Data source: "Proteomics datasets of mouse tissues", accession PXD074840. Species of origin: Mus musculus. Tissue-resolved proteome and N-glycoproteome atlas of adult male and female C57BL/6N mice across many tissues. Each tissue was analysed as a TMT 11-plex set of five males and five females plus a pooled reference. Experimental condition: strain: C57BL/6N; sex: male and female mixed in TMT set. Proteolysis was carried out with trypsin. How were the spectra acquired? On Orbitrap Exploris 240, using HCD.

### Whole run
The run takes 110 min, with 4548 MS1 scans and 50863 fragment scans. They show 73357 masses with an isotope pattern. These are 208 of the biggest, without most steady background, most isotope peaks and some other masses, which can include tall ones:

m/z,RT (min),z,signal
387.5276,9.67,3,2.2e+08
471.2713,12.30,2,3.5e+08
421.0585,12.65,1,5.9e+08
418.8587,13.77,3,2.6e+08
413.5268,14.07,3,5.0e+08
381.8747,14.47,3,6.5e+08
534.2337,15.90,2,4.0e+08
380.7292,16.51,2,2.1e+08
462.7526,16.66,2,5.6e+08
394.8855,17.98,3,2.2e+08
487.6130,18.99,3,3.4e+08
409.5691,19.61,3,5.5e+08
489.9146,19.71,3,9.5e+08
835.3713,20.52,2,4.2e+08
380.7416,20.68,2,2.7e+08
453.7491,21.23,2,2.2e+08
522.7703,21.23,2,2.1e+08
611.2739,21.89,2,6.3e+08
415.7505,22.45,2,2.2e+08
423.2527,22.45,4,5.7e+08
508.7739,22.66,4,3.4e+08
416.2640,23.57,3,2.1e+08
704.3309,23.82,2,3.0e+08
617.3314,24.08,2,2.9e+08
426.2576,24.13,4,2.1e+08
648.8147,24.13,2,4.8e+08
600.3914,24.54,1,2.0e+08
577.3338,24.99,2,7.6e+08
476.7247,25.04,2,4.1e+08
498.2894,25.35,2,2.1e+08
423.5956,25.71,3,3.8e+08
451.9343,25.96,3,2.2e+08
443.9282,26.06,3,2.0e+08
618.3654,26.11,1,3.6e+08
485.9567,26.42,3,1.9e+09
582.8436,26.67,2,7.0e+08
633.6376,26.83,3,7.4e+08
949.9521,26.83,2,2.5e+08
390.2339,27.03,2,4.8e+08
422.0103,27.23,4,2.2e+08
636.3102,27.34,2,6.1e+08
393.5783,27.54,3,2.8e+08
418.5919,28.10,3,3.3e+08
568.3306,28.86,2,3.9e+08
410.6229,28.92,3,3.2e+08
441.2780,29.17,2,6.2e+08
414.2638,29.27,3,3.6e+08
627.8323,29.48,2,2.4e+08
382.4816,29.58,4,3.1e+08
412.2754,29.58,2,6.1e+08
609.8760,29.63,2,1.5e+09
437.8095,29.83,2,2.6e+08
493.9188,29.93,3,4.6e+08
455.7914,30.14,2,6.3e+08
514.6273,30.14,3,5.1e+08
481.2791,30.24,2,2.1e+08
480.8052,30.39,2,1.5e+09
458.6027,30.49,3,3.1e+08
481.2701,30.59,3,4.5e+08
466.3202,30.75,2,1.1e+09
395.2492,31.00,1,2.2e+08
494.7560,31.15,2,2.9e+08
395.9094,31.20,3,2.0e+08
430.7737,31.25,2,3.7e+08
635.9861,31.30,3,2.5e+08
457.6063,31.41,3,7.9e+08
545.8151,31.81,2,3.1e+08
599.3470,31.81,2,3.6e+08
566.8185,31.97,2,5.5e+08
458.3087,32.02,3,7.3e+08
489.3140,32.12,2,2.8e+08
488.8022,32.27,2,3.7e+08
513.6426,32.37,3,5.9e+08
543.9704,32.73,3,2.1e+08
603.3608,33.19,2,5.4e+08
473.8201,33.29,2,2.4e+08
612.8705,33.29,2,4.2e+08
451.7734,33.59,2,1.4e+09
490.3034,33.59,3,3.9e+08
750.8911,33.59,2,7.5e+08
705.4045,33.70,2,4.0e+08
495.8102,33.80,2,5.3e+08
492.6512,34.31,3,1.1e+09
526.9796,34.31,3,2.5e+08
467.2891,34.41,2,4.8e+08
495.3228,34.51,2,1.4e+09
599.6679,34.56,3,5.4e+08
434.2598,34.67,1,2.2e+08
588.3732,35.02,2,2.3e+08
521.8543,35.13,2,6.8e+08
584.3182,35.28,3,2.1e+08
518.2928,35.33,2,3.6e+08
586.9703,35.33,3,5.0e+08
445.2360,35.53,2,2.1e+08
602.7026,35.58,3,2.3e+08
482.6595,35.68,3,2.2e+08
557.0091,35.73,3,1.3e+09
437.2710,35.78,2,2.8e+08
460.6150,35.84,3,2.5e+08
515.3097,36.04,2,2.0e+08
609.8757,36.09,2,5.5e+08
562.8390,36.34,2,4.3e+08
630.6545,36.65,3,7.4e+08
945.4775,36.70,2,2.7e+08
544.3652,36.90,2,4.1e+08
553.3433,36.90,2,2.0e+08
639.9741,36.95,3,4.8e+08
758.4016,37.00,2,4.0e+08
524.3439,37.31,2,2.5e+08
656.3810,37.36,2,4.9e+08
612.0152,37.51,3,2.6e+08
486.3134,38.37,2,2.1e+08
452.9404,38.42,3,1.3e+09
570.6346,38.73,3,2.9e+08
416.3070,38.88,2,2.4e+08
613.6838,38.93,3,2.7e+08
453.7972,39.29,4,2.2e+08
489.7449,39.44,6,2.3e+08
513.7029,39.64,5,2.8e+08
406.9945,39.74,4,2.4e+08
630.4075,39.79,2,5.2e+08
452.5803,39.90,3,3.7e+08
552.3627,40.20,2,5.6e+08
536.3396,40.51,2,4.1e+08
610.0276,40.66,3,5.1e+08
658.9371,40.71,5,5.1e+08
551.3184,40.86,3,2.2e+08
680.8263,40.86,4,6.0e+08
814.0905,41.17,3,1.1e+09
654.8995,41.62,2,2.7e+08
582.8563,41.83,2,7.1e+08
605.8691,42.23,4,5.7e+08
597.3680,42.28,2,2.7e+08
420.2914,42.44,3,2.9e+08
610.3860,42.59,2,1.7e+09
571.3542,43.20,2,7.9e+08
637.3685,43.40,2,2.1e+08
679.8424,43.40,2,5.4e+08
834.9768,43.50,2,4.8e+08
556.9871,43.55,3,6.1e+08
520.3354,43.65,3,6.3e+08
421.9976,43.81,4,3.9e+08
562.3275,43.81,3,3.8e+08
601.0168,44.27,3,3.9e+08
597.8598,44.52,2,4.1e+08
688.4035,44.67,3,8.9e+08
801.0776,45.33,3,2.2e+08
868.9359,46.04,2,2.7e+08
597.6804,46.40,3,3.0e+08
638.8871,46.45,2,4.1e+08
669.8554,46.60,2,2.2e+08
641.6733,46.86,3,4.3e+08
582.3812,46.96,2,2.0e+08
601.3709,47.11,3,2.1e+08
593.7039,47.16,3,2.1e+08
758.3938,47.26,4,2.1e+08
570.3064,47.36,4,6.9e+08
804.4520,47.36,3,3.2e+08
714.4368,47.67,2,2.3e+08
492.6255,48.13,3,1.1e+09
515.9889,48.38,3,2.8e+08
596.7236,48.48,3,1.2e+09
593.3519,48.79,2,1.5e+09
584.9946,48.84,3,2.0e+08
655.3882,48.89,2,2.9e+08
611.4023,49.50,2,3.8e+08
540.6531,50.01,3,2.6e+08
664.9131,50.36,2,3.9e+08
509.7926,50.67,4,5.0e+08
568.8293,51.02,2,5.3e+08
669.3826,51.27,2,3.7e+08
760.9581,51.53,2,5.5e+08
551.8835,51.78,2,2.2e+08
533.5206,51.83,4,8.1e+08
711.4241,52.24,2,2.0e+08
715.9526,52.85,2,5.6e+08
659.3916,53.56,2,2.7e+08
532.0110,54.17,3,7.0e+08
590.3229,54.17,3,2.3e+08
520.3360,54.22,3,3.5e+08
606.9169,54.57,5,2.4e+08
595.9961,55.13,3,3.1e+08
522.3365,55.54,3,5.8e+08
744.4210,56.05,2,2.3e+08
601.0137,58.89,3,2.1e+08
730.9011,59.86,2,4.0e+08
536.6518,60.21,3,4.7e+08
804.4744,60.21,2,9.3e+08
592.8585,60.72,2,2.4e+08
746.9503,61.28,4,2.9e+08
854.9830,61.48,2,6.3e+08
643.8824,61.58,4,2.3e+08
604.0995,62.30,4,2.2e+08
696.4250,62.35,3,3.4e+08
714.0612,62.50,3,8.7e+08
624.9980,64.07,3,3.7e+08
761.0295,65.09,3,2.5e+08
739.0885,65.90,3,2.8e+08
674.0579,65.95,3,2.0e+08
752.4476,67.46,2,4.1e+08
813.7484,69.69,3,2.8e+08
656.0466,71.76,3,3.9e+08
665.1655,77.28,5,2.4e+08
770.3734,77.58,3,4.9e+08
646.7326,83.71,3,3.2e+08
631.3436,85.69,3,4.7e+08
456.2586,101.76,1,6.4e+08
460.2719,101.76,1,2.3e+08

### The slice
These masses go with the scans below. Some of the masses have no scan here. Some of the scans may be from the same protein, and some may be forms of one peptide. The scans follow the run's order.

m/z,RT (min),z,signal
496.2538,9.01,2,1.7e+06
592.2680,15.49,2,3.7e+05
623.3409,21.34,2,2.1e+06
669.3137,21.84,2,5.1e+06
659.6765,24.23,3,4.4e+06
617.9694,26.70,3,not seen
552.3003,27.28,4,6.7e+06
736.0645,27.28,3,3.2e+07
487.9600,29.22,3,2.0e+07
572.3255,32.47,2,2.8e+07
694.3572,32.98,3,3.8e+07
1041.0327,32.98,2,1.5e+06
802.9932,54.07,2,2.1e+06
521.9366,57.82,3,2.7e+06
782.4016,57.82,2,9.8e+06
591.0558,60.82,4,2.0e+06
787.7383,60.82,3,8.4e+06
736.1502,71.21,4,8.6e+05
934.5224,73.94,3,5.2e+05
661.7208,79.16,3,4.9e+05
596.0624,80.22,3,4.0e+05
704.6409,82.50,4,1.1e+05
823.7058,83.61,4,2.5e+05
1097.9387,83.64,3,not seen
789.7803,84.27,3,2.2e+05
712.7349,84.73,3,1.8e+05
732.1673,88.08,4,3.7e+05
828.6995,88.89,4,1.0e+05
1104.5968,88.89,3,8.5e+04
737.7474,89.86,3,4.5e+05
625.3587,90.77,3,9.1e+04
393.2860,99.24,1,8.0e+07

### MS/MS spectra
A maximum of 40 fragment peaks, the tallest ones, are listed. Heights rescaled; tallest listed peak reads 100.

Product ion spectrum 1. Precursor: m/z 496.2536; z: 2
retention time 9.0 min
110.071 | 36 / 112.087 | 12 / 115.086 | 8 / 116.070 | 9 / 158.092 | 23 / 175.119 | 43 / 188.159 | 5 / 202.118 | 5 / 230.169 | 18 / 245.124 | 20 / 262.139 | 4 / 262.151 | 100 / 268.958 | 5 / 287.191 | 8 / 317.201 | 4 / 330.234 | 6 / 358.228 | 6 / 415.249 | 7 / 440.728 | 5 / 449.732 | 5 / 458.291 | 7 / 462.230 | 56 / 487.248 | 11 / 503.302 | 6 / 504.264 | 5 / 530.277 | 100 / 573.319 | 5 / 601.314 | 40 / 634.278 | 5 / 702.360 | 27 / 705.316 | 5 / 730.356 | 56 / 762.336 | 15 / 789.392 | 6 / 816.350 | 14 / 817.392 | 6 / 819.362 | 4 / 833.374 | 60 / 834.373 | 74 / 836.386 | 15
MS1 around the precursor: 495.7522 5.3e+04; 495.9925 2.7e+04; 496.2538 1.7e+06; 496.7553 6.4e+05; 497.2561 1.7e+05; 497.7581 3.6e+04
Assigned peaks: {"y1": 175.12, "y2": 262.15, "y4": 462.23, "y6": 634.28, "y7": 705.32, "b1": 287.19, "b2": 358.23, "b3": 415.25, "b4": 530.28, "b5": 601.31, "b6": 730.36, "b7": 817.39, "y1-NH3": 158.09, "y2-NH3": 245.12, "a2": 330.23, "a5": 573.32, "a6": 702.36, "a7": 789.39, "precursor-H2O^2": 487.25, "imm R-NH3": 112.09, "whole tag": 230.17}
Potential peptides:
* [TMT6plex]-GAGDAESR - very strong
From: 14-3-3 protein sigma (Sfn, O70456)

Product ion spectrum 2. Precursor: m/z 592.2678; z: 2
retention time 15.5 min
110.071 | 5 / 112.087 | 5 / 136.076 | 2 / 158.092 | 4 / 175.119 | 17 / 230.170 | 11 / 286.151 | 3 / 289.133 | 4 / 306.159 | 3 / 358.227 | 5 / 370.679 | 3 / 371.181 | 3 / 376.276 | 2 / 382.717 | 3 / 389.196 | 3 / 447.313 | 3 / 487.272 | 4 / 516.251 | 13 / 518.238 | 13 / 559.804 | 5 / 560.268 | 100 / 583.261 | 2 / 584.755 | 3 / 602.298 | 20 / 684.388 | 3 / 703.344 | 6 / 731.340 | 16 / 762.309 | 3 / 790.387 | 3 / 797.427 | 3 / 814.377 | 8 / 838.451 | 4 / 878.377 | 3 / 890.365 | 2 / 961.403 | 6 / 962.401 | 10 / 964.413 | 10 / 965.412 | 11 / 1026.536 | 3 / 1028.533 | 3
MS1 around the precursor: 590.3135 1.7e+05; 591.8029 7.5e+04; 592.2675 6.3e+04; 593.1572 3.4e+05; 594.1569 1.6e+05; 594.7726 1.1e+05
Assigned peaks: {"y1": 175.12, "y2": 306.16, "b1": 358.23, "b2": 487.27, "b3": 602.30, "b4": 731.34, "b5": 878.38, "y1-NH3": 158.09, "y2-NH3": 289.13, "y3-CH4SO": 389.20, "y4-CH4SO": 518.24, "y6-CH4SO": 762.31, "b5-CH4SO": 814.38, "a4": 703.34, "precursor-CH4SO^2": 560.27, "precursor-H2O^2": 583.26, "imm R-NH3": 112.09, "whole tag": 230.17}
Potential peptides:
* [TMT6plex]-QEDEM[Oxidation]MR - very strong
From: Actin-related protein 2/3 complex subunit 3 (Arpc3, Q9JM76)

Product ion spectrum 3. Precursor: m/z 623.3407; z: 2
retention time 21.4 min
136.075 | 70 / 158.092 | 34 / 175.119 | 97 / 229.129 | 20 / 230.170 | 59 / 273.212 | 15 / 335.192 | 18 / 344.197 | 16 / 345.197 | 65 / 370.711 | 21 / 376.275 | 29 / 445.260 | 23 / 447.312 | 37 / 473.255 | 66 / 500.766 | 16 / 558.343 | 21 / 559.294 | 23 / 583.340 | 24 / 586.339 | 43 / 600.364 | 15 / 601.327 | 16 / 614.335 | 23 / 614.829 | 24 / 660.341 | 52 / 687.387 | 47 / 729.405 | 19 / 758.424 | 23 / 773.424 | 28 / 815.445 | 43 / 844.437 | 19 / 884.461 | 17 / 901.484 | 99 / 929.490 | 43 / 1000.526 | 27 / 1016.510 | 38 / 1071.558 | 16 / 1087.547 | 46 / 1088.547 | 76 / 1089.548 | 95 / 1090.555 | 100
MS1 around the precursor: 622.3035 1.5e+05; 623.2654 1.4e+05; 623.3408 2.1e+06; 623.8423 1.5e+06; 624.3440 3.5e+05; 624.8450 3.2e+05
Assigned peaks: {"y1": 175.12, "y6": 559.29, "y7": 660.34, "y8": 773.42, "y9": 901.48, "b1": 345.20, "b2": 473.26, "b3": 586.34, "b4": 687.39, "b5": 758.42, "b6": 815.45, "b7": 929.49, "b8": 1000.53, "b9": 1071.56, "y1-NH3": 158.09, "y2-NH3": 229.13, "y9-NH3": 884.46, "a2": 445.26, "a3": 558.34, "precursor-H2O^2": 614.34, "precursor-NH3^2": 614.83, "whole tag": 230.17}
Potential peptides:
* [TMT6plex]-DQITAGNAAR - very strong
From: Bifunctional phosphoribosylaminoimidazole carboxylase/phosphoribosylaminoimidazole succinocarboxamide synthetase (Paics, Q9DCL9)

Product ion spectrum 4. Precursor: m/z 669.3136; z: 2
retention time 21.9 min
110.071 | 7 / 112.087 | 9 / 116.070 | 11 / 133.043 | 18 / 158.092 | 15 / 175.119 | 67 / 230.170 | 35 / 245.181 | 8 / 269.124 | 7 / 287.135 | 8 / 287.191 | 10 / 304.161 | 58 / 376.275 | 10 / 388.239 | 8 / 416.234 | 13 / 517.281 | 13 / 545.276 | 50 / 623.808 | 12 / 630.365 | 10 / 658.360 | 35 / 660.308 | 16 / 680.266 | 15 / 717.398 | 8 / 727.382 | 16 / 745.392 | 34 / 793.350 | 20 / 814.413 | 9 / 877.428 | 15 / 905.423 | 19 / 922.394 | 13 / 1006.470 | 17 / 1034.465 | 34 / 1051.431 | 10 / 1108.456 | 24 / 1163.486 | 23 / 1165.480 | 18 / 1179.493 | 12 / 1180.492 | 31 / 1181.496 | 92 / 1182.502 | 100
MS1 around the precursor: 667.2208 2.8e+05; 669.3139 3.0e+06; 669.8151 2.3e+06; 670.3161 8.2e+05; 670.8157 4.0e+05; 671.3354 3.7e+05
Assigned peaks: {"y1": 175.12, "y2": 304.16, "y5": 680.27, "y6": 793.35, "y7": 922.39, "y8": 1051.43, "b1": 287.19, "b2": 416.23, "b3": 545.28, "b4": 658.36, "b5": 745.39, "b6": 905.42, "b7": 1034.47, "y1-NH3": 158.09, "y2-NH3": 287.14, "b5-H2O": 727.38, "a2": 388.24, "a3": 517.28, "a4": 630.37, "a5": 717.40, "a6": 877.43, "a7": 1006.47, "precursor-H2O^2": 660.31, "imm R-NH3": 112.09, "imm C(cam)": 133.04, "whole tag": 230.17}
Potential peptides:
* [TMT6plex]-GEELSC[Carbamidomethyl]EER - very strong
From: 14-3-3 protein sigma (Sfn, O70456)

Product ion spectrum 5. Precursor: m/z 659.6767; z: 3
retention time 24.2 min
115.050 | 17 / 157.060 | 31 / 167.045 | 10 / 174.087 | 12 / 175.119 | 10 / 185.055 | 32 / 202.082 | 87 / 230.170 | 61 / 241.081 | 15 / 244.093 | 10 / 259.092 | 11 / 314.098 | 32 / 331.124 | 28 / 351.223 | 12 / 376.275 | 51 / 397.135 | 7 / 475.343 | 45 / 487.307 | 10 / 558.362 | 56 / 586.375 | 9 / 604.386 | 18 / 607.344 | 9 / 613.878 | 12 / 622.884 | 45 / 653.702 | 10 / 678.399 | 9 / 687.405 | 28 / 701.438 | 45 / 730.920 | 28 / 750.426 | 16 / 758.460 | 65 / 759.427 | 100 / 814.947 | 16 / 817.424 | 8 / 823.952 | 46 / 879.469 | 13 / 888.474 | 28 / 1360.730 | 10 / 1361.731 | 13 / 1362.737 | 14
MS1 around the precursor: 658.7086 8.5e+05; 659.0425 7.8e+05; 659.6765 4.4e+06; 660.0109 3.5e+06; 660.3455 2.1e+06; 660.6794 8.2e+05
Assigned peaks: {"y1": 376.28, "y2": 475.34, "y3": 604.39, "y4": 701.44, "y4^2": 351.22, "y5": 758.46, "y6^2": 558.36, "y7^2": 622.88, "y8^2": 687.41, "y9^2": 730.92, "y10^2": 759.43, "y11^2": 823.95, "y12^2": 888.47, "b2": 202.08, "b3": 331.12, "y3-H2O": 586.38, "y7-H2O^2": 613.88, "y8-H2O^2": 678.40, "y10-H2O^2": 750.43, "y11-H2O^2": 814.95, "y12-H2O^2": 879.47, "b2-NH3": 185.06, "b3-NH3": 314.10, "a2": 174.09, "internal EE-H2O": 241.08, "internal NE": 244.09, "internal EE": 259.09, "internal EK[TMT6plex]": 487.31, "whole tag": 230.17}
Potential peptides:
* SNEEGSEEK[TMT6plex]GPEVK[TMT6plex] - very strong
From: 14-3-3 protein sigma (Sfn, O70456)

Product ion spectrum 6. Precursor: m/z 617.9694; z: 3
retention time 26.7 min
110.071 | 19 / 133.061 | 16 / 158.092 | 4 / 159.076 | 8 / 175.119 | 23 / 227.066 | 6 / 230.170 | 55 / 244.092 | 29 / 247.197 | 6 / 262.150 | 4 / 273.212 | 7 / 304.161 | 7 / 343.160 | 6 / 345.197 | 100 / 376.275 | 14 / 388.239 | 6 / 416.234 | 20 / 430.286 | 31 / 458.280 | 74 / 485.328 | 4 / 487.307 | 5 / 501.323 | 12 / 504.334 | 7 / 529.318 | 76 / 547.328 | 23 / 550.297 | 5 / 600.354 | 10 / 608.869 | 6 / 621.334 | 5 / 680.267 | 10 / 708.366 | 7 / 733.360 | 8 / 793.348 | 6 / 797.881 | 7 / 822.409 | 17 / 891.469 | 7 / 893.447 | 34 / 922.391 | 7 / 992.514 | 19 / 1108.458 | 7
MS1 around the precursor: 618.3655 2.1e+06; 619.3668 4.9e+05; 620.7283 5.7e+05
Against scan 4, this peptide measures about 514.27 Da heavier. Shared peaks include scan 4's y1, y2, y5, y6 and y7.
Assigned peaks: {"y1": 175.12, "y2": 304.16, "y5": 680.27, "y6": 793.35, "y7": 922.39, "y9": 1108.46, "y10^2": 733.36, "y11^2": 797.88, "b2": 159.08, "y1-NH3": 158.09, "b10-H2O^2": 621.33, "whole tag": 230.17}
Potential peptides:
* SAVEK[TMT6plex]GEELSC[Carbamidomethyl]EER - strong
From: 14-3-3 protein sigma (Sfn, O70456)

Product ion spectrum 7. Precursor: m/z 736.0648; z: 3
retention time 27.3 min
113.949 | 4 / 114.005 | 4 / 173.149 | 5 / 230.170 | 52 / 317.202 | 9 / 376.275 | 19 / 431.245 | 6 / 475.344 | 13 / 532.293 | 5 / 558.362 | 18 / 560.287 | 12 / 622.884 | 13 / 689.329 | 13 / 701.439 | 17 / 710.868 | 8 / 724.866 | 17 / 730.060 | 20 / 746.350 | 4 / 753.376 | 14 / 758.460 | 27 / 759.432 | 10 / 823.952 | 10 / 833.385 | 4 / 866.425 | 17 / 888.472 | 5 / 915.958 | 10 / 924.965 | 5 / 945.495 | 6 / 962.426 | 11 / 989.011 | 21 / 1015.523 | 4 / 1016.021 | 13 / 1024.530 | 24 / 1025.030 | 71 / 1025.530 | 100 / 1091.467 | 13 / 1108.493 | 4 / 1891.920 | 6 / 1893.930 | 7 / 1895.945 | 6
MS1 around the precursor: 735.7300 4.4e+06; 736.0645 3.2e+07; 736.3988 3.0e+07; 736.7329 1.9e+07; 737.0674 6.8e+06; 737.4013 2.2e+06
Compared with scan 5, the neutral mass is about 229.16 Da heavier. Recurring here: scan 5's y2, y4, y5, y6^2, y7^2, y10^2, y11^2 and y12^2. Shifted by that mass: scan 5's b2 to 431.25, b3 to 560.29.
Assigned peaks: {"y1": 376.28, "y2": 475.34, "y4": 701.44, "y5": 758.46, "y6^2": 558.36, "y7^2": 622.88, "y10^2": 759.43, "y11^2": 823.95, "y12^2": 888.47, "y13^2": 945.50, "b1": 317.20, "b2": 431.25, "b3": 560.29, "b4": 689.33, "b5": 746.35, "b6": 833.39, "b7": 962.43, "b8": 1091.47, "b9^2": 724.87, "b10^2": 753.38, "b12^2": 866.43, "b13^2": 915.96, "a3": 532.29, "precursor-H2O^3": 730.06, "whole tag": 230.17}
Potential peptides:
* [TMT6plex]-SNEEGSEEK[TMT6plex]GPEVK[TMT6plex] - very strong
From: 14-3-3 protein sigma (Sfn, O70456)

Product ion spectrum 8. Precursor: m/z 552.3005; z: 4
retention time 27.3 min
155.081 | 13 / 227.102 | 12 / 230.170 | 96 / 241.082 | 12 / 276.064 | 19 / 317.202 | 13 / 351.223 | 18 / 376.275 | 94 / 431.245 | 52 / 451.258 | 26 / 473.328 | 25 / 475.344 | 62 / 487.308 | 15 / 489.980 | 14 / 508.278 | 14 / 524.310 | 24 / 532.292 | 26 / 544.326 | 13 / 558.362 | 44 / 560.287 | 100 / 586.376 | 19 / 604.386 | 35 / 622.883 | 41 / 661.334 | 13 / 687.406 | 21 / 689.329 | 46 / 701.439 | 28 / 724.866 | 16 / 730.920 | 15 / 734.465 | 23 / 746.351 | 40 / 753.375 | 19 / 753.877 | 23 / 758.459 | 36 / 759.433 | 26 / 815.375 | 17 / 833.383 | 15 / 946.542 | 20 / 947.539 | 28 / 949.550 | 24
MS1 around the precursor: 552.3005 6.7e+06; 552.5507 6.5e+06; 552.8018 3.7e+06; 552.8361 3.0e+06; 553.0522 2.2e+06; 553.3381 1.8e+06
The same neutral mass as scan 7, at another charge and at about the same time. The peaks in common include scan 7's b10^2, y1, y2, y4, y5, y6^2, y7^2 and y10^2.
Assigned peaks: {"y1": 376.28, "y2": 475.34, "y3": 604.39, "y4": 701.44, "y4^2": 351.22, "y5": 758.46, "y6^2": 558.36, "y7^2": 622.88, "y8^2": 687.41, "y9^2": 730.92, "y10^2": 759.43, "b1": 317.20, "b2": 431.25, "b3": 560.29, "b4": 689.33, "b5": 746.35, "b6": 833.38, "b9^2": 724.87, "b10^2": 753.38, "y3-H2O": 586.38, "b6-H2O": 815.38, "a3": 532.29, "a4": 661.33, "internal GP": 155.08, "internal PE": 227.10, "internal EK[TMT6plex]": 487.31, "internal EK[TMT6plex]G": 544.33, "whole tag": 230.17, "b10^2 13C": 753.88}
Potential peptides:
* [TMT6plex]-SNEEGSEEK[TMT6plex]GPEVK[TMT6plex] - very strong
From: 14-3-3 protein sigma (Sfn, O70456)

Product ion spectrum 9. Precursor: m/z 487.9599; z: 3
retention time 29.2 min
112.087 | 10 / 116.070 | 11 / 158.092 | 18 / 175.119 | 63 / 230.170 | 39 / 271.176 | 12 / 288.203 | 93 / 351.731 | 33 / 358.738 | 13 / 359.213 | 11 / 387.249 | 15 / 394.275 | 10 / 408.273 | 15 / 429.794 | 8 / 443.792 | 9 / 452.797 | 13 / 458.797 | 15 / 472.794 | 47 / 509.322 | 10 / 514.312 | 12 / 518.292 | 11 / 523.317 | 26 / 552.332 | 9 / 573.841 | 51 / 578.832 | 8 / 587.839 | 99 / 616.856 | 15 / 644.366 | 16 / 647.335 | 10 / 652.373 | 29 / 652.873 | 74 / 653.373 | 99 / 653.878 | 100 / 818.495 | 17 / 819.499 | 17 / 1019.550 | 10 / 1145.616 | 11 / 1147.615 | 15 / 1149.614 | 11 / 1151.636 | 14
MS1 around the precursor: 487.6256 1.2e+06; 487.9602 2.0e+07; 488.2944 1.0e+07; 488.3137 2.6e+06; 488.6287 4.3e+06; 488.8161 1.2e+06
Assigned peaks: {"y1": 175.12, "y2": 288.20, "y4": 518.29, "y5": 647.34, "y7^2": 552.33, "b1": 359.21, "b2^2": 358.74, "b3^2": 408.27, "b4^2": 472.79, "b5^2": 523.32, "b6^2": 587.84, "y1-NH3": 158.09, "y2-NH3": 271.18, "b5-H2O^2": 514.31, "b6-H2O^2": 578.83, "imm R-NH3": 112.09, "whole tag": 230.17}
Potential peptides:
* [TMT6plex]-EK[TMT6plex]VETELR - very strong
From: 14-3-3 protein sigma (Sfn, O70456)

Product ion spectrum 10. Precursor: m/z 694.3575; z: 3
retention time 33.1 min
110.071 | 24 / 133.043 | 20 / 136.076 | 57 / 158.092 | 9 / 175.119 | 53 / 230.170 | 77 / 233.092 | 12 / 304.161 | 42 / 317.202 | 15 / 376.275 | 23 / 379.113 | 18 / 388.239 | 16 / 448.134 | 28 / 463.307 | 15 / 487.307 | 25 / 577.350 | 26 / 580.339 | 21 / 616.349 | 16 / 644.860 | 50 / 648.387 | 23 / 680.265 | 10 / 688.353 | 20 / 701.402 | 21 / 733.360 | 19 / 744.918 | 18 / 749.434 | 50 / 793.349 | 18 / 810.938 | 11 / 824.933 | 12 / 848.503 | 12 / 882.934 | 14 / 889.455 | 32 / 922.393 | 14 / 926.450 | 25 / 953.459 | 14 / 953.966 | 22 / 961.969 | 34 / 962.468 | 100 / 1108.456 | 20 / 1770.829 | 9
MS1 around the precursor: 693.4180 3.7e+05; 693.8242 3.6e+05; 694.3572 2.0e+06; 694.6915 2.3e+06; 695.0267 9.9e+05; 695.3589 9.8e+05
Compared with scan 6, the neutral mass is about 229.16 Da heavier. Recurring here: scan 6's y1, y2, y5, y6, y7, y9 and y10^2. Shifted by that mass: that scan's b2 to 388.24.
Assigned peaks: {"y1": 175.12, "y2": 304.16, "y5": 680.27, "y6": 793.35, "y7": 922.39, "y9": 1108.46, "y10^2": 733.36, "y13^2": 882.93, "b1": 317.20, "b2": 388.24, "b3": 487.31, "b4": 616.35, "b7^2": 580.34, "b8^2": 644.86, "b9^2": 701.40, "b10^2": 744.92, "b11^2": 824.93, "b12^2": 889.46, "y1-NH3": 158.09, "precursor-H2O^3": 688.35, "imm C(cam)": 133.04, "whole tag": 230.17}
Potential peptides:
* [TMT6plex]-SAVEK[TMT6plex]GEELSC[Carbamidomethyl]EER - very strong
From: 14-3-3 protein sigma (Sfn, O70456)

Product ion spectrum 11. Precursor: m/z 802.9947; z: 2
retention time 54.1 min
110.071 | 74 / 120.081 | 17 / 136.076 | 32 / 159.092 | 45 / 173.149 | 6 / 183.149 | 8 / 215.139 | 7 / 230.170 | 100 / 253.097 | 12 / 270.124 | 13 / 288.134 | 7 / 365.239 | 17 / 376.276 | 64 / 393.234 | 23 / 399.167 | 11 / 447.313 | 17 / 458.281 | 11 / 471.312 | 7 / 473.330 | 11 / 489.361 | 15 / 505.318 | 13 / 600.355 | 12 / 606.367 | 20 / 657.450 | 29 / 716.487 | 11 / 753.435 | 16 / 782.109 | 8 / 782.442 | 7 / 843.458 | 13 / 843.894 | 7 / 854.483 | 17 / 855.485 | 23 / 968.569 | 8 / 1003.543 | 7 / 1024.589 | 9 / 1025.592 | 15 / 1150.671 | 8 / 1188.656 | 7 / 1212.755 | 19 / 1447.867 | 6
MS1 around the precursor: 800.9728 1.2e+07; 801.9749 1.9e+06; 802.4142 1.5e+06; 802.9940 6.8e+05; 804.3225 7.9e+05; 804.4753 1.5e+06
Assigned peaks: {"y1": 376.28, "y2": 489.36, "y4": 716.49, "y9": 1212.76, "b1": 393.23, "b7": 1003.54, "a1": 365.24, "imm Y": 136.08, "whole tag": 230.17}
Potential peptides:
* [TMT6plex]-YPVNSVNILK[TMT6plex] - very strong
From: T-complex protein 1 subunit alpha (Tcp1, P11983)

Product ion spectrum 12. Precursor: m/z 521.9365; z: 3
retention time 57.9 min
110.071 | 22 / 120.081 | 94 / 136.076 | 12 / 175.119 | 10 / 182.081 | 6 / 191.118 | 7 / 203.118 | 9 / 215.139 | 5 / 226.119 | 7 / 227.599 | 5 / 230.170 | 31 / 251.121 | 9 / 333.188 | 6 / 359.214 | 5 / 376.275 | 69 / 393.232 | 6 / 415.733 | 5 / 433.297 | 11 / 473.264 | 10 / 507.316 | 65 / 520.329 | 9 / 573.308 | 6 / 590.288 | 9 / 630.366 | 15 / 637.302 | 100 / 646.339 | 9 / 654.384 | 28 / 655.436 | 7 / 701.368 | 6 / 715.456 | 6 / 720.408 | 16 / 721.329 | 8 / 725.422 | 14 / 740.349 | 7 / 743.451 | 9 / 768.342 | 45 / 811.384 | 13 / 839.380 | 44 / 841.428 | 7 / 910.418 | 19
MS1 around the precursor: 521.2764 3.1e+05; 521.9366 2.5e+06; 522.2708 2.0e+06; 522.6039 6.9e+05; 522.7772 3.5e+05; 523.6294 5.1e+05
Assigned peaks: {"y1": 376.28, "y2": 507.32, "y3": 654.38, "y4": 725.42, "b1": 393.23, "b3": 637.30, "b4": 768.34, "b5": 839.38, "b6": 910.42, "a4": 740.35, "a5": 811.38, "imm F": 120.08, "imm Y": 136.08, "whole tag": 230.17}
Potential peptides:
* [TMT6plex]-YEDMAAFMK[TMT6plex] - very strong
From: 14-3-3 protein sigma (Sfn, O70456)
Likely interfering peptide: [TMT6plex]-TIEGIVMAADSAR, 3+, precursor 521.62. Ions: y1 175.12, y3 333.19, y6 590.29, b4 630.37, y7 721.33, b5 743.45

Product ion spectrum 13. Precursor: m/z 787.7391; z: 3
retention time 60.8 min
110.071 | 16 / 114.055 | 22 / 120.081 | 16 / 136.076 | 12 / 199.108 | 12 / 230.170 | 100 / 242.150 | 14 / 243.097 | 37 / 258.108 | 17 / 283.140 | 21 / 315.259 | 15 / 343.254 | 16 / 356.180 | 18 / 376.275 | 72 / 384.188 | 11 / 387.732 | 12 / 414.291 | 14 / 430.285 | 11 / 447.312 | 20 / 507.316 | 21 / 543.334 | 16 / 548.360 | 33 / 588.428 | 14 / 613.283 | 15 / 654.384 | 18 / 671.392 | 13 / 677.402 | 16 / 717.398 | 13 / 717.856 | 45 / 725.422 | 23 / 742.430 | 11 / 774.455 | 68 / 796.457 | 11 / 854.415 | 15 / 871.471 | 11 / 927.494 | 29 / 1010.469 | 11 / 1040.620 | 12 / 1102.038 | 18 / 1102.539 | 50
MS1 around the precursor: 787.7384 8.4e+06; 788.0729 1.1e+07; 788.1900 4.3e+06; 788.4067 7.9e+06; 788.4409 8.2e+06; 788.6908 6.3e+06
Compared with scan 12, the neutral mass is about 797.41 Da heavier. Recurring here: scan 12's y1, y2, y3 and y4.
Assigned peaks: {"y1": 376.28, "y2": 507.32, "y3": 654.38, "y4": 725.42, "y5": 796.46, "y6": 927.49, "b1": 343.25, "b2": 414.29, "b3": 543.33, "b4": 671.39, "b5": 742.43, "b6": 871.47, "b10^2": 717.86, "b13^2": 854.42, "a1": 315.26, "imm F": 120.08, "imm Y": 136.08, "whole tag": 230.17}
Potential peptides:
* [TMT6plex]-LAEQAERYEDMAAFMK[TMT6plex] - very strong
From: 14-3-3 protein sigma (Sfn, O70456)

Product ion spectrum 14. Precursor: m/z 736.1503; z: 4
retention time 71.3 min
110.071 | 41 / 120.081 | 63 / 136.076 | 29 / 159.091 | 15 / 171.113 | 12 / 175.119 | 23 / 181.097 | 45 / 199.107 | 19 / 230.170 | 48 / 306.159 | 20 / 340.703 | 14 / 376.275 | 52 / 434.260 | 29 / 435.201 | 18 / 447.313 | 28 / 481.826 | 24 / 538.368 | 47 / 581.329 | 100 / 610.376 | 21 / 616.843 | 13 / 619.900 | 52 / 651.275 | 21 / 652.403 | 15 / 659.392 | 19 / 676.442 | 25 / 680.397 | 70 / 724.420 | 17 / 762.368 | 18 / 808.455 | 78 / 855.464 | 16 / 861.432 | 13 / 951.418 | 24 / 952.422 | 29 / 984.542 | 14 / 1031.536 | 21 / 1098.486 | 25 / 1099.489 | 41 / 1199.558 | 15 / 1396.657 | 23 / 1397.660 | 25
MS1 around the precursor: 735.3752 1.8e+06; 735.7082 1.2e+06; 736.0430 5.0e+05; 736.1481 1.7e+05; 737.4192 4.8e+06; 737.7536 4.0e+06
Assigned peaks: {"y1": 175.12, "y10^2": 616.84, "y17^2": 984.54, "b5": 762.37, "b6": 861.43, "b8": 1031.54, "b14^2": 855.46, "imm H": 110.07, "whole tag": 230.17}
Potential peptides:
* [TMT6plex]-GVC[Carbamidomethyl]DTVLGLLDSHLIK[TMT6plex]GAGDAESR - strong
From: 14-3-3 protein sigma (Sfn, O70456)
Likely interfering peptide: [TMT6plex]-GFFVQPTVFSNVTDEMR, 3+, precursor 735.04. Ions: y2 306.16, b2 434.26, y3 435.20, b3 581.33, y5 651.28, b4 680.40, b5 808.46, y8 951.42, y9 1098.49

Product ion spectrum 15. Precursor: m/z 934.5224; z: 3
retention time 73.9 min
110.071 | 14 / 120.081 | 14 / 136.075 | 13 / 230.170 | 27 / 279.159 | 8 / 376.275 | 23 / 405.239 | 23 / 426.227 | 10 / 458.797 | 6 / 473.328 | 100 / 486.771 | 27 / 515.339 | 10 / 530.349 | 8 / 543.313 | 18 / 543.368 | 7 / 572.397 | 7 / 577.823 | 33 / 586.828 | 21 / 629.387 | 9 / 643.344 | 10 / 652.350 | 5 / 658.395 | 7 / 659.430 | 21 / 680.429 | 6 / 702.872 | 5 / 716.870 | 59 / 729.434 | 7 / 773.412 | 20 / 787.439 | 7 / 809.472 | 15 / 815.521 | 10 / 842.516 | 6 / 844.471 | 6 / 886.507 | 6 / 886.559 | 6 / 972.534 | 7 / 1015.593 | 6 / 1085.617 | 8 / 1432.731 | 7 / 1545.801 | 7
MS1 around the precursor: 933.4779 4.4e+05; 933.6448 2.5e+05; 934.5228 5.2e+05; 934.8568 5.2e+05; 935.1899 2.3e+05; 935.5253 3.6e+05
Assigned peaks: {"y7": 844.47, "b4^2": 458.80, "b5^2": 515.34, "b7^2": 629.39, "imm F": 120.08, "whole tag": 230.17}
Potential peptides:
* [TMT6plex]-ELSK[TMT6plex]IPMPVNFNEPLSMLQR - weak
From: Oxysterol-binding protein 1 (Osbp, Q3B7Z2), if the peptide is right

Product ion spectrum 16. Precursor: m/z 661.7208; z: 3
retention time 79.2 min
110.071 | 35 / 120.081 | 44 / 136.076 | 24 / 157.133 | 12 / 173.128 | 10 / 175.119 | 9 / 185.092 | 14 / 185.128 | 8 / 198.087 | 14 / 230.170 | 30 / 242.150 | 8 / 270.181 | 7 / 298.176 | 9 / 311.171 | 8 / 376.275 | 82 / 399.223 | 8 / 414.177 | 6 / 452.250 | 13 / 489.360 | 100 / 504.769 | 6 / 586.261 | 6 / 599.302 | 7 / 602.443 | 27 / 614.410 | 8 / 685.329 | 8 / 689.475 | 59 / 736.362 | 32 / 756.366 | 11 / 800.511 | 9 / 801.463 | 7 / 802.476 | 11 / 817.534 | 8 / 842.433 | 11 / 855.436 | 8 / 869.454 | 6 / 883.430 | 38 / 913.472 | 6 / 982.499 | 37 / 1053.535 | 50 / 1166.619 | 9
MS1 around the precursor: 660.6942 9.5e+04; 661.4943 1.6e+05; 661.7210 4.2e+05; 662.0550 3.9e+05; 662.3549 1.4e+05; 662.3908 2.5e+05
Assigned peaks: {"y1": 376.28, "y2": 489.36, "y3": 602.44, "y4": 689.48, "y5": 817.53, "b2": 185.09, "b3": 298.18, "b4": 399.22, "b6": 599.30, "b7": 736.36, "b8": 883.43, "b9": 982.50, "b10": 1053.54, "b11": 1166.62, "y5-NH3": 800.51, "b5-H2O": 452.25, "a3": 270.18, "a8": 855.44, "internal AL-CO": 157.13, "internal AL": 185.13, "internal LQ": 242.15, "internal EHF": 414.18, "imm H": 110.07, "imm F": 120.08, "whole tag": 230.17}
Potential peptides:
* [Acetyl]-AALTAEHFVALQSLLK[TMT6plex] - very strong
From: COMM domain-containing protein 9 (Commd9, Q8K2Q0)

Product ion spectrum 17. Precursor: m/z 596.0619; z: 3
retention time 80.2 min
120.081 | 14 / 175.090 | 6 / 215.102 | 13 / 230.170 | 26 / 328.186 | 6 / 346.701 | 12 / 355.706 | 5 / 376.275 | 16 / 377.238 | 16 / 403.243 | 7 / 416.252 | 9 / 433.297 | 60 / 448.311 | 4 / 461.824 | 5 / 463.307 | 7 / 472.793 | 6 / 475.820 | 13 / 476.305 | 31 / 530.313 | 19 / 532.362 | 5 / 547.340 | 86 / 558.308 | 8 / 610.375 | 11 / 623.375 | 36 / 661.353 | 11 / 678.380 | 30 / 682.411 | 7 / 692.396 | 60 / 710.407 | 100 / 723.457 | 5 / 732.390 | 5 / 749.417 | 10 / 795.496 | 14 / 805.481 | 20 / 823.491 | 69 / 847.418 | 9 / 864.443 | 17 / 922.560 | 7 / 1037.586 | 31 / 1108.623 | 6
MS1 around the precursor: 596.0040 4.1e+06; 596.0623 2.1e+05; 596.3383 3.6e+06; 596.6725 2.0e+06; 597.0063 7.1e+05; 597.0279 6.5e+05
Assigned peaks: {"y1": 376.28, "y2": 463.31, "y3": 610.38, "y4": 723.46, "b6^2": 475.82, "b7^2": 532.36, "imm F": 120.08, "whole tag": 230.17}
Potential peptides:
* [TMT6plex]-RPLILQLIFSK[TMT6plex] - strong
From: Dynamin-2 (Dnm2, P39054)

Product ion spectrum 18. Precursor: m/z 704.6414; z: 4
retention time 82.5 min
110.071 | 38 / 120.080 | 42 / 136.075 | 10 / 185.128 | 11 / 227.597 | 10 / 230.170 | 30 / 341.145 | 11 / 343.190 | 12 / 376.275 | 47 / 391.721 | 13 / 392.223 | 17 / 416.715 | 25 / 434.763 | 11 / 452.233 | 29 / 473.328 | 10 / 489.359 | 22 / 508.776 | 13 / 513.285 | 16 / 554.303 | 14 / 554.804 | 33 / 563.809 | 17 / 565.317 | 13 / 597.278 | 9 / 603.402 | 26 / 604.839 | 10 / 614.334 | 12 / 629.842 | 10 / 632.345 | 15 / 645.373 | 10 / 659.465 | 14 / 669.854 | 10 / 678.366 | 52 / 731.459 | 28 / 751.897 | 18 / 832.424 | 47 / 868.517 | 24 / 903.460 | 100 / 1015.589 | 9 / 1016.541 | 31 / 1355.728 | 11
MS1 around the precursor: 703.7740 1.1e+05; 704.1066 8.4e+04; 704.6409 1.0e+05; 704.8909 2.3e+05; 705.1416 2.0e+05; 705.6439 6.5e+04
Assigned peaks: {"y1": 376.28, "y2": 489.36, "y3": 603.40, "y4": 731.46, "y5": 868.52, "y5^2": 434.76, "y6": 1015.59, "y7^2": 565.32, "y8^2": 629.84, "y9": 1355.73, "y9^2": 678.37, "y10^2": 751.90, "b4": 632.35, "b6": 832.42, "b7": 903.46, "b8": 1016.54, "y9-NH3^2": 669.85, "b4-H2O": 614.33, "internal AI": 185.13, "internal PEN": 341.15, "imm H": 110.07, "imm F": 120.08, "whole tag": 230.17}
Potential peptides:
* [TMT6plex]-DLSSAEAILALFPENFHQNLK[TMT6plex] - very strong
From: COMM domain-containing protein 9 (Commd9, Q8K2Q0)

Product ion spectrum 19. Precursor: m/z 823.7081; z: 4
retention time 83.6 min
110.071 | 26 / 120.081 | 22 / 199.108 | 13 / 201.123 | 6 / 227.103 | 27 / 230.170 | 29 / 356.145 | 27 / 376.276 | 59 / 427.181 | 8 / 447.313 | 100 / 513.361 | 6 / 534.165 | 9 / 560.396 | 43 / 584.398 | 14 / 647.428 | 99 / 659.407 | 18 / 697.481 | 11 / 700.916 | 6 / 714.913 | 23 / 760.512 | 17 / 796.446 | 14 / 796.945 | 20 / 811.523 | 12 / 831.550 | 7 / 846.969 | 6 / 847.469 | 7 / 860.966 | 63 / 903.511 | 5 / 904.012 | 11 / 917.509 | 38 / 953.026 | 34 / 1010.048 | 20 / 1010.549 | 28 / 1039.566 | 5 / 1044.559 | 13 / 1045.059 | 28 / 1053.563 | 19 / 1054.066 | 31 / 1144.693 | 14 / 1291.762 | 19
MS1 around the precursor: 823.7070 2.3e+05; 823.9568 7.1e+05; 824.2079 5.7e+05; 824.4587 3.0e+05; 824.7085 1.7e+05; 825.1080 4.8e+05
Assigned peaks: {"y1": 376.28, "y2": 447.31, "y3": 560.40, "y4": 647.43, "y5": 760.51, "y6": 831.55, "b3": 513.36, "b4": 584.40, "b5": 697.48, "b6": 811.52, "b9": 1144.69, "b10": 1291.76, "b11^2": 714.91, "b12^2": 796.45, "b13^2": 860.97, "b14^2": 917.51, "b15^2": 953.03, "b16^2": 1010.05, "b17^2": 1053.56, "b17-H2O^2": 1044.56, "b17-NH3^2": 1045.06, "internal PE-CO": 199.11, "internal IS": 201.12, "internal PE": 227.10, "internal PEE": 356.15, "internal PEEA": 427.18, "imm H": 110.07, "imm F": 120.08, "whole tag": 230.17, "b12^2 13C": 796.95, "b16^2 13C": 1010.55, "b17^2 13C": 1054.07}
Potential peptides:
* [TMT6plex]-LGLALNFSVFHYEIANSPEEAISLAK[TMT6plex] - very strong
From: 14-3-3 protein sigma (Sfn, O70456)

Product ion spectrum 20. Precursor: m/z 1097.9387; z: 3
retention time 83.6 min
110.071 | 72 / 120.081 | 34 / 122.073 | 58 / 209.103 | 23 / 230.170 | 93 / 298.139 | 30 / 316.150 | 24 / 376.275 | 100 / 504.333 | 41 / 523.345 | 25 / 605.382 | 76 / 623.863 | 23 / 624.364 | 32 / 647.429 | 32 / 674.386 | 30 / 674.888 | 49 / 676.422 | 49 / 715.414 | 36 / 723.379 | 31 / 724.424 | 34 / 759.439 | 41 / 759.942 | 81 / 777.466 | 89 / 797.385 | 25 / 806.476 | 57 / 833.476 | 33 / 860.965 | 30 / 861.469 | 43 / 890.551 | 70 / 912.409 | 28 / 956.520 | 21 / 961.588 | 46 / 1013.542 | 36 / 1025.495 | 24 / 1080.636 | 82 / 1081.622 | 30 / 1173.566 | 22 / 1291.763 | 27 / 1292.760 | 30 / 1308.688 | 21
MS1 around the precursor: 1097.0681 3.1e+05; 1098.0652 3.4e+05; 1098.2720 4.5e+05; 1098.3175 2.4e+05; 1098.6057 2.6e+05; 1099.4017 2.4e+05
Same neutral mass as scan 19, at another charge and at about the same time. Shared peaks include scan 19's b10, b13^2, y1 and y4.
Assigned peaks: {"y1": 376.28, "y4": 647.43, "b10": 1291.76, "b13^2": 860.97, "imm H": 110.07, "imm F": 120.08, "whole tag": 230.17, "b13^2 13C": 861.47, "b10 13C": 1292.76}
Potential peptides:
* [TMT6plex]-LGLALNFSVFHYEIANSPEEAISLAK[TMT6plex] - weak
From: 14-3-3 protein sigma (Sfn, O70456), if the peptide is right

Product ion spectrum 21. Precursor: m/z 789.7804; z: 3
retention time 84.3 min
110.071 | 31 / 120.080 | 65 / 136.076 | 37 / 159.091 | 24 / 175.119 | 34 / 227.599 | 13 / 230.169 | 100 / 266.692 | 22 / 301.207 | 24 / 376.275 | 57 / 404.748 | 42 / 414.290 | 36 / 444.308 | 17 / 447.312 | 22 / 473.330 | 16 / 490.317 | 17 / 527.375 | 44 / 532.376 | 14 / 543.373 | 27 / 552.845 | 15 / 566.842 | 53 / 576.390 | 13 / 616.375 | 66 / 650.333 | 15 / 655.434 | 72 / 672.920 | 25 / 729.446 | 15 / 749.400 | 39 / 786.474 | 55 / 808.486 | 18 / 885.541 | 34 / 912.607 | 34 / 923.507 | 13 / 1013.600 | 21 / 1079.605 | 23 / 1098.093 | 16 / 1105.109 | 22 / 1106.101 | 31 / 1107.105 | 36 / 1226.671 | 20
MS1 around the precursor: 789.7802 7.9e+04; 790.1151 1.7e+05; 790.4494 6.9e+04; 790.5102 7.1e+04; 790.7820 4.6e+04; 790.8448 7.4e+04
Assigned peaks: {"y1": 175.12, "y2": 532.38, "y2^2": 266.69, "y4": 808.49, "y4^2": 404.75, "y5": 923.51, "y7": 1079.61, "y8": 1226.67, "b1": 301.21, "b2": 414.29, "b3": 527.38, "b4": 655.43, "b5": 786.47, "b6": 885.54, "b7": 1013.60, "internal DFEK[TMT6plex]": 749.40, "imm F": 120.08, "whole tag": 230.17}
Potential peptides:
* [TMT6plex]-ALLQMVQQFGVDFEK[TMT6plex]R - very strong
From: Dynamin-2 (Dnm2, P39054)

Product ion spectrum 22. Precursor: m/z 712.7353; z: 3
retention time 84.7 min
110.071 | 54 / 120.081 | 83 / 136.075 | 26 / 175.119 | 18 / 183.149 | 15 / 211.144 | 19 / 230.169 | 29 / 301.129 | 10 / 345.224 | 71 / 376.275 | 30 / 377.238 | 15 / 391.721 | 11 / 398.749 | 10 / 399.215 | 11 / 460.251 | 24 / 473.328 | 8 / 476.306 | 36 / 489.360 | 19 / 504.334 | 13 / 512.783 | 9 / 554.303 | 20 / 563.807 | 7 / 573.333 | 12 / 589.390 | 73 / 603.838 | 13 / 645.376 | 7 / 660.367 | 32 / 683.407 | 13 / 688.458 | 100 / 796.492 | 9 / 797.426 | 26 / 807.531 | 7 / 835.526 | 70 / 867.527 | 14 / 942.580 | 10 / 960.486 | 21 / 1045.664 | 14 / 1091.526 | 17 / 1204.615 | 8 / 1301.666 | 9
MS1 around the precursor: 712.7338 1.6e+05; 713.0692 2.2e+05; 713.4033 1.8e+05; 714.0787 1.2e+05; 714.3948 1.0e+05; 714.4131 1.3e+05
Assigned peaks: {"y1": 175.12, "y3": 345.22, "y4": 460.25, "y5": 573.33, "y6": 660.37, "y7": 797.43, "y7^2": 399.22, "y8": 960.49, "y9": 1091.53, "y10": 1204.62, "y11": 1301.67, "y14^3": 554.30, "b1": 377.24, "b2": 476.31, "b3": 589.39, "b4": 688.46, "b5": 835.53, "b7": 1045.66, "a5": 807.53, "internal PL-CO": 183.15, "internal PL": 211.14, "internal YH": 301.13, "imm H": 110.07, "imm F": 120.08, "imm Y": 136.08, "whole tag": 230.17}
Potential peptides:
* [TMT6plex]-FVLVFPLMYHSLN[Deamidated]GIR - very strong
From: Succinate dehydrogenase cytochrome b560 subunit, mitochondrial (Sdhc, Q9CZB0)

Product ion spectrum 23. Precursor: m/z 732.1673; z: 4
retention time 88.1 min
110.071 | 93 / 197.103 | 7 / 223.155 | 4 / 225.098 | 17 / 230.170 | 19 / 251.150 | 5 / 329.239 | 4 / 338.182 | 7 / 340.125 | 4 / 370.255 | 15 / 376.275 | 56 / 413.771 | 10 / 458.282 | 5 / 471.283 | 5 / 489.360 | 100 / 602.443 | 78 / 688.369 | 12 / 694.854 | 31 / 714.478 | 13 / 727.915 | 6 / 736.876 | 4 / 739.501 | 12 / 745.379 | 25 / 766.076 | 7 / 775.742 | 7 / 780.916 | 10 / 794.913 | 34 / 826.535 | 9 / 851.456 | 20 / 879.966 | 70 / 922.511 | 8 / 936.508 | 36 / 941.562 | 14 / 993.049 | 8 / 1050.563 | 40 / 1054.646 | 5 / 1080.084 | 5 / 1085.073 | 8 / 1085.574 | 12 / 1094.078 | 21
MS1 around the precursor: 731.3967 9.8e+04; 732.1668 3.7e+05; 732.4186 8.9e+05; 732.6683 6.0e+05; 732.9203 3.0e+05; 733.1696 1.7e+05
Assigned peaks: {"y1": 376.28, "y2": 489.36, "y3": 602.44, "y4": 739.50, "y4^2": 370.26, "y5": 826.54, "y5^2": 413.77, "y6": 941.56, "y6^2": 471.28, "y7": 1054.65, "b1": 329.24, "b2": 458.28, "b4": 688.37, "b10^2": 694.85, "b11^2": 745.38, "b12^2": 794.91, "b13^2": 851.46, "b14^2": 879.97, "b15^2": 936.51, "b16^2": 993.05, "b17^2": 1050.56, "b18^2": 1094.08, "b18-H2O^2": 1085.07, "b18-NH3^2": 1085.57, "precursor-NH3^4": 727.92, "internal SH-CO": 197.10, "internal HL-CO": 223.16, "internal SH": 225.10, "internal HL": 251.15, "internal SHL": 338.18, "internal DSH": 340.13, "imm H": 110.07, "whole tag": 230.17}
Potential peptides:
* [TMT6plex]-VETELRGVC[Carbamidomethyl]DTVLGLLDSHLIK[TMT6plex] - very strong
From: 14-3-3 protein sigma (Sfn, O70456)

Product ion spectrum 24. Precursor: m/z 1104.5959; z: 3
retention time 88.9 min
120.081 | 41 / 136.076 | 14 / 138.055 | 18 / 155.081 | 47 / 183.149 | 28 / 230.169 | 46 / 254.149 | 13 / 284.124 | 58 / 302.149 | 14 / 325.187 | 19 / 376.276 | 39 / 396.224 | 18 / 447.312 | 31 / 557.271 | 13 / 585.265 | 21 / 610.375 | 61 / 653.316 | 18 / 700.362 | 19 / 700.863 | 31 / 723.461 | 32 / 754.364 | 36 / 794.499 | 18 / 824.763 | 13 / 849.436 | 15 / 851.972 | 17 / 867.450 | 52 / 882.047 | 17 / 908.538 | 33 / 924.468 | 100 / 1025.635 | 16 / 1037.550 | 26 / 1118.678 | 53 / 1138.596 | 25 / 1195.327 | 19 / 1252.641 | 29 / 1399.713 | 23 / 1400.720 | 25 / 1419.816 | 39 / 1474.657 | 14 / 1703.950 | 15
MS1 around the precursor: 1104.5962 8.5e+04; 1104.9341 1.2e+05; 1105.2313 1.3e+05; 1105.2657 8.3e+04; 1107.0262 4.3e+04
Assigned peaks: {"y1": 376.28, "y2": 447.31, "y3": 610.38, "y4": 723.46, "y5": 794.50, "y6": 908.54, "y8": 1118.68, "y11": 1419.82, "y14^2": 851.97, "b3": 653.32, "b4": 754.36, "b5": 867.45, "b6": 924.47, "b7": 1037.55, "b8": 1138.60, "b9": 1252.64, "b10": 1399.71, "b5-H2O": 849.44, "internal PG": 155.08, "internal PGE": 284.12, "internal PGF": 302.15, "internal PLN": 325.19, "internal PLNA": 396.22, "internal PGEPGF": 585.27, "imm F": 120.08, "imm Y": 136.08, "whole tag": 230.17, "b10 13C": 1400.72}
Potential peptides:
* [TMT6plex]-EMYTLGITNFPIPGEPGFPLNAIYAK[TMT6plex] - very strong
From: Actin-related protein 2/3 complex subunit 3 (Arpc3, Q9JM76)

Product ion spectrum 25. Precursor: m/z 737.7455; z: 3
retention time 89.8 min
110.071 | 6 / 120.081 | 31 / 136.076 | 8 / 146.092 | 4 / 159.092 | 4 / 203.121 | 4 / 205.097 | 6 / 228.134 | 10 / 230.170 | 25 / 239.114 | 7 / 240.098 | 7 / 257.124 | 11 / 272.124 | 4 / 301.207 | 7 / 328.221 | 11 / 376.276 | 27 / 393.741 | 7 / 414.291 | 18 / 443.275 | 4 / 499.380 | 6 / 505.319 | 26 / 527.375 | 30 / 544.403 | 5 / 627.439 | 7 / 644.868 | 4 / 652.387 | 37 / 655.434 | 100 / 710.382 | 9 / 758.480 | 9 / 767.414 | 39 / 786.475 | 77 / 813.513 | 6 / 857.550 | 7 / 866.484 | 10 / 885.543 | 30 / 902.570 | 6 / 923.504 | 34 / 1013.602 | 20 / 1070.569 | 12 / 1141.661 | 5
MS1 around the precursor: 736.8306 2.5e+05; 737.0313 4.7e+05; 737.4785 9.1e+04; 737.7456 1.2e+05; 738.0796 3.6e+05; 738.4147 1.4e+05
Compared with scan 21, this peptide measures about 156.10 Da lighter. Recurring here: that scan's b1, b2, b3, b4, b5, b6 and b7. Shifted by that mass: scan 21's y2 to 376.28 (y1 here), y4 to 652.39 (y3 here), y5 to 767.41 (y4 here), y7 to 923.50 (y6 here), y8 to 1070.57 (y7 here).
Assigned peaks: {"y1": 376.28, "y2": 505.32, "y3": 652.39, "y4": 767.41, "y5": 866.48, "y6": 923.50, "y7": 1070.57, "b1": 301.21, "b2": 414.29, "b3": 527.38, "b4": 655.43, "b5": 786.48, "b6": 885.54, "b7": 1013.60, "b8": 1141.66, "a3": 499.38, "a4": 627.44, "a5": 758.48, "a6": 857.55, "internal FG": 205.10, "internal VQ": 228.13, "internal QQ": 257.12, "internal GVD": 272.12, "imm F": 120.08, "whole tag": 230.17}
Potential peptides:
* [TMT6plex]-ALLQMVQQFGVDFEK[TMT6plex] - very strong
From: Dynamin-2 (Dnm2, P39054)

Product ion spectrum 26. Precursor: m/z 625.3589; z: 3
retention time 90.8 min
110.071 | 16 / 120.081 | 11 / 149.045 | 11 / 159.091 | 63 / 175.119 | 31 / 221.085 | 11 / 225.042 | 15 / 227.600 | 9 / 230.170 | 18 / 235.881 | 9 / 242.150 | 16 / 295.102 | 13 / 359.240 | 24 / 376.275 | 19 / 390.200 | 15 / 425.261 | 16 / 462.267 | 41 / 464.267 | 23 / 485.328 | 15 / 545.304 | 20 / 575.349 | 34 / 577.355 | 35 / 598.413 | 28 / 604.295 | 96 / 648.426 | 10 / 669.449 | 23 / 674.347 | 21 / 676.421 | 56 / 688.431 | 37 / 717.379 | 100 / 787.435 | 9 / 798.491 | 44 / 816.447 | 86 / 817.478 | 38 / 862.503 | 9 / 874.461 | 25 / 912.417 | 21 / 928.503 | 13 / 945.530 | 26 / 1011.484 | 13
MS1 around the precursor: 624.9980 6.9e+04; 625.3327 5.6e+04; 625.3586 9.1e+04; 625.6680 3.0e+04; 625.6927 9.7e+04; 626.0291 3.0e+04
Assigned peaks: {"y1": 175.12, "y4": 462.27, "y5": 575.35, "y6": 688.43, "y7": 817.48, "y8": 945.53, "b1": 390.20, "b3": 604.30, "b4": 717.38, "b5": 816.45, "y8-NH3": 928.50, "y8-H2O^2": 464.27, "internal IQ": 242.15, "whole tag": 230.17}
Potential peptides:
* [TMT6plex]-C[Carbamidomethyl]VDLVIQELISTVR - very strong
From: Dynamin-2 (Dnm2, P39054)

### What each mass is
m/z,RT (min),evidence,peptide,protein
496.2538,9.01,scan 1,[TMT6plex]-GAGDAESR,Sfn
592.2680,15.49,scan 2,[TMT6plex]-QEDEM[Oxidation]MR,Arpc3
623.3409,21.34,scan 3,[TMT6plex]-DQITAGNAAR,Paics
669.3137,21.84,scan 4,[TMT6plex]-GEELSC[Carbamidomethyl]EER,Sfn
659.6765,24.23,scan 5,SNEEGSEEK[TMT6plex]GPEVK[TMT6plex],Sfn
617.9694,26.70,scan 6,SAVEK[TMT6plex]GEELSC[Carbamidomethyl]EER,Sfn
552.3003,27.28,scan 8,[TMT6plex]-SNEEGSEEK[TMT6plex]GPEVK[TMT6plex],Sfn
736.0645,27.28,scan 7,[TMT6plex]-SNEEGSEEK[TMT6plex]GPEVK[TMT6plex],Sfn
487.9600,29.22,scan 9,[TMT6plex]-EK[TMT6plex]VETELR,Sfn
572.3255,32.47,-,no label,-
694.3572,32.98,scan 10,[TMT6plex]-SAVEK[TMT6plex]GEELSC[Carbamidomethyl]EER,Sfn
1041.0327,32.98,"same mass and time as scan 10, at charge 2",[TMT6plex]-SAVEK[TMT6plex]GEELSC[Carbamidomethyl]EER,Sfn
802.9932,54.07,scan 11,[TMT6plex]-YPVNSVNILK[TMT6plex],Tcp1
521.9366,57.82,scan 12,[TMT6plex]-YEDMAAFMK[TMT6plex],Sfn
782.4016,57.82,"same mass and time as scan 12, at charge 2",[TMT6plex]-YEDMAAFMK[TMT6plex],Sfn
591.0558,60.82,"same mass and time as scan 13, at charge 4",[TMT6plex]-LAEQAERYEDMAAFMK[TMT6plex],Sfn
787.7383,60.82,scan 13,[TMT6plex]-LAEQAERYEDMAAFMK[TMT6plex],Sfn
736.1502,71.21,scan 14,[TMT6plex]-GVC[Carbamidomethyl]DTVLGLLDSHLIK[TMT6plex]GAGDAESR,Sfn
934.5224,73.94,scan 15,[TMT6plex]-ELSK[TMT6plex]IPMPVNFNEPLSMLQR (uncertain),"Osbp, if the peptide is right"
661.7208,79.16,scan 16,[Acetyl]-AALTAEHFVALQSLLK[TMT6plex],Commd9
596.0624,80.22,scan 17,[TMT6plex]-RPLILQLIFSK[TMT6plex],Dnm2
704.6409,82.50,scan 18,[TMT6plex]-DLSSAEAILALFPENFHQNLK[TMT6plex],Commd9
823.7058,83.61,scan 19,[TMT6plex]-LGLALNFSVFHYEIANSPEEAISLAK[TMT6plex],Sfn
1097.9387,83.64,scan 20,[TMT6plex]-LGLALNFSVFHYEIANSPEEAISLAK[TMT6plex] (uncertain),"Sfn, if the peptide is right"
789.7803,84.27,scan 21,[TMT6plex]-ALLQMVQQFGVDFEK[TMT6plex]R,Dnm2
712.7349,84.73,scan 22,[TMT6plex]-FVLVFPLMYHSLN[Deamidated]GIR,Sdhc
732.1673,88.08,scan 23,[TMT6plex]-VETELRGVC[Carbamidomethyl]DTVLGLLDSHLIK[TMT6plex],Sfn
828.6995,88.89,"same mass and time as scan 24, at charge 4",[TMT6plex]-EMYTLGITNFPIPGEPGFPLNAIYAK[TMT6plex],Arpc3
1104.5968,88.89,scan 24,[TMT6plex]-EMYTLGITNFPIPGEPGFPLNAIYAK[TMT6plex],Arpc3
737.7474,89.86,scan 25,[TMT6plex]-ALLQMVQQFGVDFEK[TMT6plex],Dnm2
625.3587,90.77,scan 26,[TMT6plex]-C[Carbamidomethyl]VDLVIQELISTVR,Dnm2
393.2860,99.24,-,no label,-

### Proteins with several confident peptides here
- Scans 1, 4, 5, 6, 7, 8, 9, 10, 12, 13, 14, 19 and 23: 10 peptides of 14-3-3 protein sigma (Sfn, O70456). These scans cover residues 12-41, 69-82, 86-117 and 170-195 of its 248 residues. Scan 20 may belong here too.
- Scans 2 and 24: 2 peptides of Actin-related protein 2/3 complex subunit 3 (Arpc3, Q9JM76). These scans cover residues 94-119 and 124-130 of its 178 residues.
- Scans 16 and 18: 2 peptides of COMM domain-containing protein 9 (Commd9, Q8K2Q0). These scans cover residues 2-17 and 75-95 of its 198 residues.
- Scans 17, 21, 25 and 26: 4 peptides of Dynamin-2 (Dnm2, P39054). These scans cover residues 67-77, 328-343 and 427-440 of its 870 residues.